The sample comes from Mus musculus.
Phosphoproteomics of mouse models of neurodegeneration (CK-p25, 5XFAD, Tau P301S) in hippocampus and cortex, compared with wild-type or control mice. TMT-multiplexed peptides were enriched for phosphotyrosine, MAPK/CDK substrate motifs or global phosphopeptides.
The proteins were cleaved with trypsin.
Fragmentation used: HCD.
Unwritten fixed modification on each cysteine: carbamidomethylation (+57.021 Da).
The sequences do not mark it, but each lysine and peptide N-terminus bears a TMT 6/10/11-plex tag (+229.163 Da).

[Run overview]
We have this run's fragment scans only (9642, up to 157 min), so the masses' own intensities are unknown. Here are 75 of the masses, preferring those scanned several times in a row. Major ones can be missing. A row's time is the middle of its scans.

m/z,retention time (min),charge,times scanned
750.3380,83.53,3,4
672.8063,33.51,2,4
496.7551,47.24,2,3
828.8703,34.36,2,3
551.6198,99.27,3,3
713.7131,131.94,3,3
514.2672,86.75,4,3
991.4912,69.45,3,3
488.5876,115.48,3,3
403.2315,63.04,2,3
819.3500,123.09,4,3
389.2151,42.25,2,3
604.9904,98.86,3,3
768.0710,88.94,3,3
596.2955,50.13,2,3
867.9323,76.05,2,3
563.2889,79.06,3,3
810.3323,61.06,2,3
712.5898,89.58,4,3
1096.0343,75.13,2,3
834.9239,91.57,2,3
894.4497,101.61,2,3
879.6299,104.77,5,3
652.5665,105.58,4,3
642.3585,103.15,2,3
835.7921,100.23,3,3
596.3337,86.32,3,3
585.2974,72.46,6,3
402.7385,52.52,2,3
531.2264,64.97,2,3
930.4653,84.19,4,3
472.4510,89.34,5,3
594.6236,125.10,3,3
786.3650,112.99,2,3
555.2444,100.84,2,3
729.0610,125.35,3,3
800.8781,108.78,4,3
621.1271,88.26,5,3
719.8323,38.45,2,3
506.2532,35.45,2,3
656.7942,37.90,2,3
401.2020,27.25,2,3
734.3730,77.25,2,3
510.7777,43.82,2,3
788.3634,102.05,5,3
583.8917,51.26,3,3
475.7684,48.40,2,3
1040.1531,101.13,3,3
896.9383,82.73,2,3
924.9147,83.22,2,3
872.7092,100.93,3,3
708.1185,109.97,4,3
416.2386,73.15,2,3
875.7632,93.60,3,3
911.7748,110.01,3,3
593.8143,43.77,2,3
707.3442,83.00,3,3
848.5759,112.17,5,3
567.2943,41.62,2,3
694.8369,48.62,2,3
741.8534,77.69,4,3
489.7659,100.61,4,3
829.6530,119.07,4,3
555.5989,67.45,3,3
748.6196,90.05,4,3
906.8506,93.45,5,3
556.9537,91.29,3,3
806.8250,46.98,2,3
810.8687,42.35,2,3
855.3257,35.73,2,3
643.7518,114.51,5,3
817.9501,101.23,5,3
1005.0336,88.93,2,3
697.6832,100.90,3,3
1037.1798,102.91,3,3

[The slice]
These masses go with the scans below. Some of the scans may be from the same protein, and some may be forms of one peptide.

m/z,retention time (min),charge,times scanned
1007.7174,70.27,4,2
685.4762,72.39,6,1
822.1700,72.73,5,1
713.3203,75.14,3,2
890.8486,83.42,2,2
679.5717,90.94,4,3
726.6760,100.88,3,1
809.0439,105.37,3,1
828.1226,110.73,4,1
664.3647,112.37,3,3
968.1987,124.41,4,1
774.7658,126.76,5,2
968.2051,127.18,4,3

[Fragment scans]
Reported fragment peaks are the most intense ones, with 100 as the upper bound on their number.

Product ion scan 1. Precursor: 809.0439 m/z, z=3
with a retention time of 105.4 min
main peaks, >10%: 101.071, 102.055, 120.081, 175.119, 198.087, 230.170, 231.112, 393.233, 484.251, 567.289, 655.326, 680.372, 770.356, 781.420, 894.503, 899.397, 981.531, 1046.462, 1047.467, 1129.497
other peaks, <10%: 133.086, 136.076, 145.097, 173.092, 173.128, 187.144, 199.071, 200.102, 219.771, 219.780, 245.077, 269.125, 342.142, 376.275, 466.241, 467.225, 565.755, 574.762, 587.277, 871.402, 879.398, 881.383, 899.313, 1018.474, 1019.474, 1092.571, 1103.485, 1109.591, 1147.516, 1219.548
Assignment: YFDDEFTAQSITIT[Phospho]PPDR - almost certain
Fragment ions:
mz,ion
101.07,imm. Q
102.06,imm. E
120.08,imm. F
136.08,imm. Y
145.10,internal TA-28
173.09,internal TA
175.12,y1
200.10,internal AQ
230.17,tag ion
245.08,internal DE
393.23,b1
466.24,y4-18
467.23,y4-17
484.25,y4
567.29,y5-98
655.33,b3
680.37,y6-98
770.36,b4
781.42,y7-98
871.40,a5
879.40,y7
881.38,b5-18
894.50,y8-98
899.40,b5
981.53,y9-98
1018.47,a6
1019.47,a6 13C
1046.46,b6
1047.47,b6 13C
1109.59,y10-98
1129.50,b7-18
1147.52,b7

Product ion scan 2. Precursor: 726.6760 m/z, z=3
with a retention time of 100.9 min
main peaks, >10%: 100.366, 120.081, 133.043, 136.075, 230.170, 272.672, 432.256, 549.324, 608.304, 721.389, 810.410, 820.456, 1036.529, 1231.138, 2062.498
Assignment: ACFLVTDYAPS[Phospho]PDGSIR - highly likely
Fragment ions:
mz,ion
120.08,imm. F
133.04,imm. C(cam)
136.08,imm. Y
230.17,tag ion
432.26,y4
608.30,b3
721.39,b4
810.41,y8-98
820.46,b5
1036.53,b7

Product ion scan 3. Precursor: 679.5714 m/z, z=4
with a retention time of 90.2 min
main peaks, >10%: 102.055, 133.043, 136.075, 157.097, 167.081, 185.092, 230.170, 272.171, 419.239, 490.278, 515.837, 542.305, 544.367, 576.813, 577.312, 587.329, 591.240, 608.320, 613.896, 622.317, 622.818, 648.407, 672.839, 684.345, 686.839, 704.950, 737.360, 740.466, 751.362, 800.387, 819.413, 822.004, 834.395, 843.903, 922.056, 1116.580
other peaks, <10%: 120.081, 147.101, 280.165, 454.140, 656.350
Assignment: ERPQLTECEEPSIYS[Phospho]PAFPR - almost certain
Fragment ions:
mz,ion
102.06,imm. E
120.08,imm. F
133.04,imm. C(cam)
136.08,imm. Y
157.10,internal PS-28
167.08,internal PS-18
185.09,internal PS
230.17,tag ion
272.17,y2
419.24,y3
490.28,y4
542.31,b7^2+
587.33,y5
622.32,b8^2+
656.35,y6-98
686.84,b9^2+
751.36,b10^2+
819.41,y7-98
834.40,b12-18^2+
1116.58,y10-98

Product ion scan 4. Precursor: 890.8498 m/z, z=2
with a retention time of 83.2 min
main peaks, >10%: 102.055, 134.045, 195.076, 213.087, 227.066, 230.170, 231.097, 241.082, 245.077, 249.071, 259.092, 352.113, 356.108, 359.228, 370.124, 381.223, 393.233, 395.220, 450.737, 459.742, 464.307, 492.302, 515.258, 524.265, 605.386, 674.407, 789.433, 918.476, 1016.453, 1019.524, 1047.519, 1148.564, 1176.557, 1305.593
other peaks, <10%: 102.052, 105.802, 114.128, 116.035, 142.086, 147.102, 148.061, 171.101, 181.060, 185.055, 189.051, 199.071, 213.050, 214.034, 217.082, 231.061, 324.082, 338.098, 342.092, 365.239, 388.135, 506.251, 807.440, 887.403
Assignment: YVIS[Phospho]DEEEEEDD - almost certain
Fragment ions:
mz,ion
102.06,imm. E
116.04,y1-18
134.05,y1
217.08,internal DE-28
227.07,internal DE-18
230.17,tag ion
231.06,y2-18
231.10,internal EE-28
241.08,internal EE-18
245.08,internal DE
249.07,y2
259.09,internal EE
365.24,a1
370.12,internal EEE-18
388.14,internal EEE
393.23,b1
464.31,a2
492.30,b2
605.39,b3
674.41,b4-98
789.43,b5-98
887.40,b5
918.48,b6-98
1016.45,b6
1047.52,b7-98
1176.56,b8-98
1305.59,b9-98

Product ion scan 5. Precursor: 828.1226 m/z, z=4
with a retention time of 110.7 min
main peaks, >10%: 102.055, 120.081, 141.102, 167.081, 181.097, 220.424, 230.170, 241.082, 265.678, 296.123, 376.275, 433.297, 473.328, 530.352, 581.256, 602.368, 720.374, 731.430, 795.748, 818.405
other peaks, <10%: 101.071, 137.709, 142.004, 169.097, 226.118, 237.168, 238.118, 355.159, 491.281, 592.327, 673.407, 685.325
Assignment: NFTFNDDFS[Phospho]PS[Phospho]STSSADLSGLGAEPK - less likely or NFTFNDDFS[Phospho]PSSTSSADLS[Phospho]GLGAEPK - less likely or NFTFNDDFS[Phospho]PSS[Phospho]TSSADLSGLGAEPK - less likely or NFTFNDDFS[Phospho]PSSTS[Phospho]SADLSGLGAEPK - less likely
These differ only in where the modification sits.
Fragment ions, taking the likeliest candidate:
mz,ion
102.06,imm. E
120.08,imm. F
230.17,tag ion
237.17,y2^2+
355.16,internal GAEP
376.28,y1
473.33,y2
491.28,b2
592.33,b3
602.37,y3
673.41,y4

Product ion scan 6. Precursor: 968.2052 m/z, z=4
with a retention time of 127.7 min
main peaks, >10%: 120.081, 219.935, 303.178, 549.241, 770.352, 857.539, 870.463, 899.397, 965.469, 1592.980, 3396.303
Assignment: YFDDEFTAQSITITPPDRY[Phospho]DSLDPLELDQR - less likely or YFDDEFTAQSITIT[Phospho]PPDRYDSLDPLELDQR - less likely or YFDDEFTAQSITITPPDRYDS[Phospho]LDPLELDQR - less likely or YFDDEFT[Phospho]AQSITITPPDRYDSLDPLELDQR - less likely
These differ only in where the modification sits.
Fragment ions, taking the likeliest candidate:
mz,ion
120.08,imm. F
303.18,y2
770.35,b4
870.46,y7
899.40,b5

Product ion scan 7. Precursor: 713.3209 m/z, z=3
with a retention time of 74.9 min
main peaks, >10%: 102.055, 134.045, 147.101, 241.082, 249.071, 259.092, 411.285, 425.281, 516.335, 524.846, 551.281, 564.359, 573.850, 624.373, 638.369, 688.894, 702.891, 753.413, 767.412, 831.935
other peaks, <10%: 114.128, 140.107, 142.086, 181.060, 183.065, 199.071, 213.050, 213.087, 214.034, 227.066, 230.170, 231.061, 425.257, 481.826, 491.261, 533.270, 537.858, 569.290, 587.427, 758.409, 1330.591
Assignment: KYVIS[Phospho]DEEEEEDD - almost certain
Fragment ions:
mz,ion
102.06,imm. E
134.05,y1
230.17,tag ion
231.06,y2-18
241.08,internal EE-18
249.07,y2
259.09,internal EE
425.28,b3^2+
481.83,b4^2+
516.34,b5-98^2+
573.85,b6-98^2+
587.43,b1
638.37,b7-98^2+
702.89,b8-98^2+
767.41,b9-98^2+
831.94,b10-98^2+

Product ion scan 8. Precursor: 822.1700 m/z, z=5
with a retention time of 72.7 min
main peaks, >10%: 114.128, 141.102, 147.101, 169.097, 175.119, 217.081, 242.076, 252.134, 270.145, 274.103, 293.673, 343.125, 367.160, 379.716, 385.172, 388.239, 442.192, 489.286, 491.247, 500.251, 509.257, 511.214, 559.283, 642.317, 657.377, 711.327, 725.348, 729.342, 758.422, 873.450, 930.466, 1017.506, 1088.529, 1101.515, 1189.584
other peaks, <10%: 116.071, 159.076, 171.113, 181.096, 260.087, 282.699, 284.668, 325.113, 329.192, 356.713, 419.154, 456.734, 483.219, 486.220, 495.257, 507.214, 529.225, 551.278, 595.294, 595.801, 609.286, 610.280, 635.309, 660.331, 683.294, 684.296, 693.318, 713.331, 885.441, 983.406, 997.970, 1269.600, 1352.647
Assignment: SATPATDGSATPATDGSVTPATDGSIT[Phospho]PATDGSVT[Phospho]PATDR - less likely or SATPATDGSATPATDGSVTPATDGSIT[Phospho]PATDGS[Phospho]VTPATDR - less likely or SATPATDGSATPATDGSVT[Phospho]PATDGSITPATDGSVT[Phospho]PATDR - less likely or SATPATDGSATPATDGSVT[Phospho]PATDGSITPATDGS[Phospho]VTPATDR - less likely
These differ only in where the modification sits.
Fragment ions, taking the likeliest candidate:
mz,ion
141.10,internal PA-28
159.08,internal SA
169.10,internal PA
175.12,y1
217.08,internal TD
242.08,internal DGS-18
252.13,internal ATP-18
260.09,internal DGS
270.15,internal ATP
274.10,internal TDG
385.17,internal PATD
388.24,b2
442.19,internal PATDG
489.29,b3
529.23,internal PATDGS
559.28,y5
635.31,y13-98^2+
642.32,y6-98
657.38,b5
684.30,y13^2+
758.42,b6
873.45,b7
885.44,y9-98
930.47,b8
983.41,y9
1017.51,b9
1088.53,b10
1101.52,y11-98
1189.58,b11
1269.60,y13-98

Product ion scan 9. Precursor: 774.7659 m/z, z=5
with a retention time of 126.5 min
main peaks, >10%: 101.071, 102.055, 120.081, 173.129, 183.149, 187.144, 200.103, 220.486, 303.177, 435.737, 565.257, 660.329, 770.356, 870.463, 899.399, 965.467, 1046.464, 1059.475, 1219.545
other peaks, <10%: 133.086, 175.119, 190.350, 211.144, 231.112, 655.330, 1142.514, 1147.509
Assignment: YFDDEFTAQSITIT[Phospho]PPDRYDSLDPLELDQR - less likely or YFDDEFTAQSITITPPDRYDS[Phospho]LDPLELDQR - less likely or YFDDEFTAQSITITPPDRY[Phospho]DSLDPLELDQR - less likely or YFDDEFTAQS[Phospho]ITITPPDRYDSLDPLELDQR - less likely
These differ only in where the modification sits.
Fragment ions, taking the likeliest candidate:
mz,ion
101.07,imm. Q
102.06,imm. E
120.08,imm. F
175.12,y1
183.15,internal PL-28
200.10,internal AQ
211.14,internal PL
303.18,y2
435.74,y7^2+
655.33,b3
660.33,y5
770.36,b4
870.46,y7
899.40,b5
1046.46,b6
1147.51,b7

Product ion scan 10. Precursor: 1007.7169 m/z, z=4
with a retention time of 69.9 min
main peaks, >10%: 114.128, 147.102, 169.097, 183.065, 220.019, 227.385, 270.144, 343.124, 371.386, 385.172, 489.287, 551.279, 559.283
Assignment: SATPATDGSAT[Phospho]PATDGSVTPATDGSITPATDGSVTPATDR with an M+1 precursor - less likely or SATPAT[Phospho]DGSATPATDGSVTPATDGSITPATDGSVTPATDR with an M+1 precursor - less likely or SATPATDGS[Phospho]ATPATDGSVTPATDGSITPATDGSVTPATDR with an M+1 precursor - less likely or SATPATDGSATPATDGSVTPATDGSITPATDGSVT[Phospho]PATDR with an M+1 precursor - less likely
These differ only in where the modification sits.
Fragment ions, taking the likeliest candidate:
mz,ion
270.14,internal ATP
385.17,internal PATD
489.29,b3
559.28,y5

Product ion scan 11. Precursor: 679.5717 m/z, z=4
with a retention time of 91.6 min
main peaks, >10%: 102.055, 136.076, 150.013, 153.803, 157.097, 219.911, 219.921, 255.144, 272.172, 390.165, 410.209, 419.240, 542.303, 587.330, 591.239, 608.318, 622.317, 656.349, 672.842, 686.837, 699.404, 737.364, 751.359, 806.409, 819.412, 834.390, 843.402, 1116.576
Same precursor as scan 3. Shared peaks include scan 3's b7^2+, b8^2+, b9^2+, b10^2+, y2, y3 and y5.
Assignment: ERPQLTECEEPSIYS[Phospho]PAFPR - almost certain
Fragment ions:
mz,ion
102.06,imm. E
136.08,imm. Y
255.14,y2-17
272.17,y2
410.21,y7-98^2+
419.24,y3
542.30,b7^2+
587.33,y5
622.32,b8^2+
656.35,y6-98
686.84,b9^2+
751.36,b10^2+
819.41,y7-98
834.39,b12-18^2+
843.40,b12^2+
1116.58,y10-98

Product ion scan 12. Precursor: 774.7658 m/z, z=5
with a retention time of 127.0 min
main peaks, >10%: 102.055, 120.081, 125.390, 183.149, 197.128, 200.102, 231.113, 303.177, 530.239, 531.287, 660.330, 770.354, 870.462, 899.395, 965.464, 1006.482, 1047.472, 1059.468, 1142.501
Assignment: YFDDEFTAQSITIT[Phospho]PPDRYDSLDPLELDQR - less likely or YFDDEFTAQSITITPPDRYDS[Phospho]LDPLELDQR - less likely
These differ only in where the modification sits.
Fragment ions, taking the likeliest candidate:
mz,ion
102.06,imm. E
120.08,imm. F
200.10,internal AQ
303.18,y2
531.29,y4
660.33,y5
770.35,b4
870.46,y7
899.40,b5
1006.48,y17-98^2+

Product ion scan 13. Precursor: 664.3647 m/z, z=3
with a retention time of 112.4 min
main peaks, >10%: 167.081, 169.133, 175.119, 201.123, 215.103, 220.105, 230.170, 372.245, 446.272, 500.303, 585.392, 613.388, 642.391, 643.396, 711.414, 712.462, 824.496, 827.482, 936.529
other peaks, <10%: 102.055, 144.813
Assignment: AAQLVDIELS[Phospho]PVSALR - almost certain
Fragment ions:
mz,ion
102.06,imm. E
175.12,y1
215.10,internal VD
230.17,tag ion
372.25,b2
446.27,y4
500.30,b3
585.39,a4
613.39,b4
642.39,y6
711.41,y7-98
712.46,b5
824.50,y8-98
827.48,b6

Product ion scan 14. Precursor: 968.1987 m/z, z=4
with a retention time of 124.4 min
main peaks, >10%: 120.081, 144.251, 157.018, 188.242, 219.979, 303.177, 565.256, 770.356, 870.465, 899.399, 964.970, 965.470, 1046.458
Assignment: YFDDEFTAQSITIT[Phospho]PPDRYDSLDPLELDQR - less likely or YFDDEFTAQS[Phospho]ITITPPDRYDSLDPLELDQR - less likely or YFDDEFT[Phospho]AQSITITPPDRYDSLDPLELDQR - less likely or YFDDEFTAQSIT[Phospho]ITPPDRYDSLDPLELDQR - less likely
These differ only in where the modification sits.
Fragment ions, taking the likeliest candidate:
mz,ion
120.08,imm. F
303.18,y2
770.36,b4
870.47,y7
899.40,b5
964.97,y16^2+
1046.46,b6

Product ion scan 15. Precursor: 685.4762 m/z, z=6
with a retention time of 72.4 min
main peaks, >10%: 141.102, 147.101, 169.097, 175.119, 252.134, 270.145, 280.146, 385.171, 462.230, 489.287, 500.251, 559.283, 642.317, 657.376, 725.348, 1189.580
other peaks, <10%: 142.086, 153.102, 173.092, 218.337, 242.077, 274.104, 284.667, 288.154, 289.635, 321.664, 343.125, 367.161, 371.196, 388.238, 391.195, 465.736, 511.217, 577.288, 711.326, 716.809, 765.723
Assignment: SATPATDGSATPATDGSVTPATDGSIT[Phospho]PATDGSVT[Phospho]PATDR with an M+1 precursor - less likely or SATPATDGSATPATDGSVT[Phospho]PATDGSITPATDGSVT[Phospho]PATDR with an M+1 precursor - less likely or SATPATDGS[Phospho]ATPATDGSVTPATDGSITPATDGSVT[Phospho]PATDR with an M+1 precursor - less likely or SATPATDGSAT[Phospho]PATDGSVTPATDGSITPATDGSVT[Phospho]PATDR with an M+1 precursor - less likely
These differ only in where the modification sits.
Fragment ions, taking the likeliest candidate:
mz,ion
141.10,internal PA-28
169.10,internal PA
173.09,internal AT
175.12,y1
252.13,internal ATP-18
270.15,internal ATP
274.10,internal TDG
280.15,y5^2+
288.15,internal SVT
321.66,y6-98^2+
371.20,y7-98^2+
385.17,internal PATD
388.24,b2
391.20,y3
462.23,y4
489.29,b3
559.28,y5
642.32,y6-98
657.38,b5
1189.58,b11

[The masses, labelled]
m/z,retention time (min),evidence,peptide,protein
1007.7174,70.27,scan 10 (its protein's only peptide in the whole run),SATPATDGSAT[Phospho]PATDGSVTPATDGSITPATDGSVTPATDR with an M+1 precursor (only a guess),"Camkv, if the peptide is right (rests on one peptide)"
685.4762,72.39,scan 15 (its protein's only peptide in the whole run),SATPATDGSATPATDGSVTPATDGSIT[Phospho]PATDGSVT[Phospho]PATDR with an M+1 precursor (only a guess),"Camkv, if the peptide is right (rests on one peptide)"
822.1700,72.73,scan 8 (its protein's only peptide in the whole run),SATPATDGSATPATDGSVTPATDGSIT[Phospho]PATDGSVT[Phospho]PATDR (only a guess),"Camkv, if the peptide is right (rests on one peptide)"
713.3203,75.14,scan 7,KYVIS[Phospho]DEEEEEDD,Leo1
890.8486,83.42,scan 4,YVIS[Phospho]DEEEEEDD,Leo1
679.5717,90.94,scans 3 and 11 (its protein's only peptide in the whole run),ERPQLTECEEPSIYS[Phospho]PAFPR,Pitpnm1 (rests on one peptide)
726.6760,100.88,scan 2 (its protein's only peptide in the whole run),ACFLVTDYAPS[Phospho]PDGSIR,Kcnc3 (rests on one peptide)
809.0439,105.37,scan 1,YFDDEFTAQSITIT[Phospho]PPDR,Akt2
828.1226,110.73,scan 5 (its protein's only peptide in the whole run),NFTFNDDFS[Phospho]PS[Phospho]STSSADLSGLGAEPK (only a guess),"Ppp1r9a, if the peptide is right (rests on one peptide)"
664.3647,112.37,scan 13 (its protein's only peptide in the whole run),AAQLVDIELS[Phospho]PVSALR,Fchsd2 (rests on one peptide)
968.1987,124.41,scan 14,YFDDEFTAQSITIT[Phospho]PPDRYDSLDPLELDQR (only a guess),"Akt2, if the peptide is right"
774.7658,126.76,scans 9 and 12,YFDDEFTAQSITIT[Phospho]PPDRYDSLDPLELDQR (only a guess),"Akt2, if the peptide is right"
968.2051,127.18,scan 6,YFDDEFTAQSITITPPDRY[Phospho]DSLDPLELDQR (only a guess),"Akt2, if the peptide is right"

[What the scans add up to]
- Scans 4 and 7: 2 peptides of RNA polymerase-associated protein LEO1 (Leo1, Q5XJE5). These scans cover residues 655-667 of its 667 residues.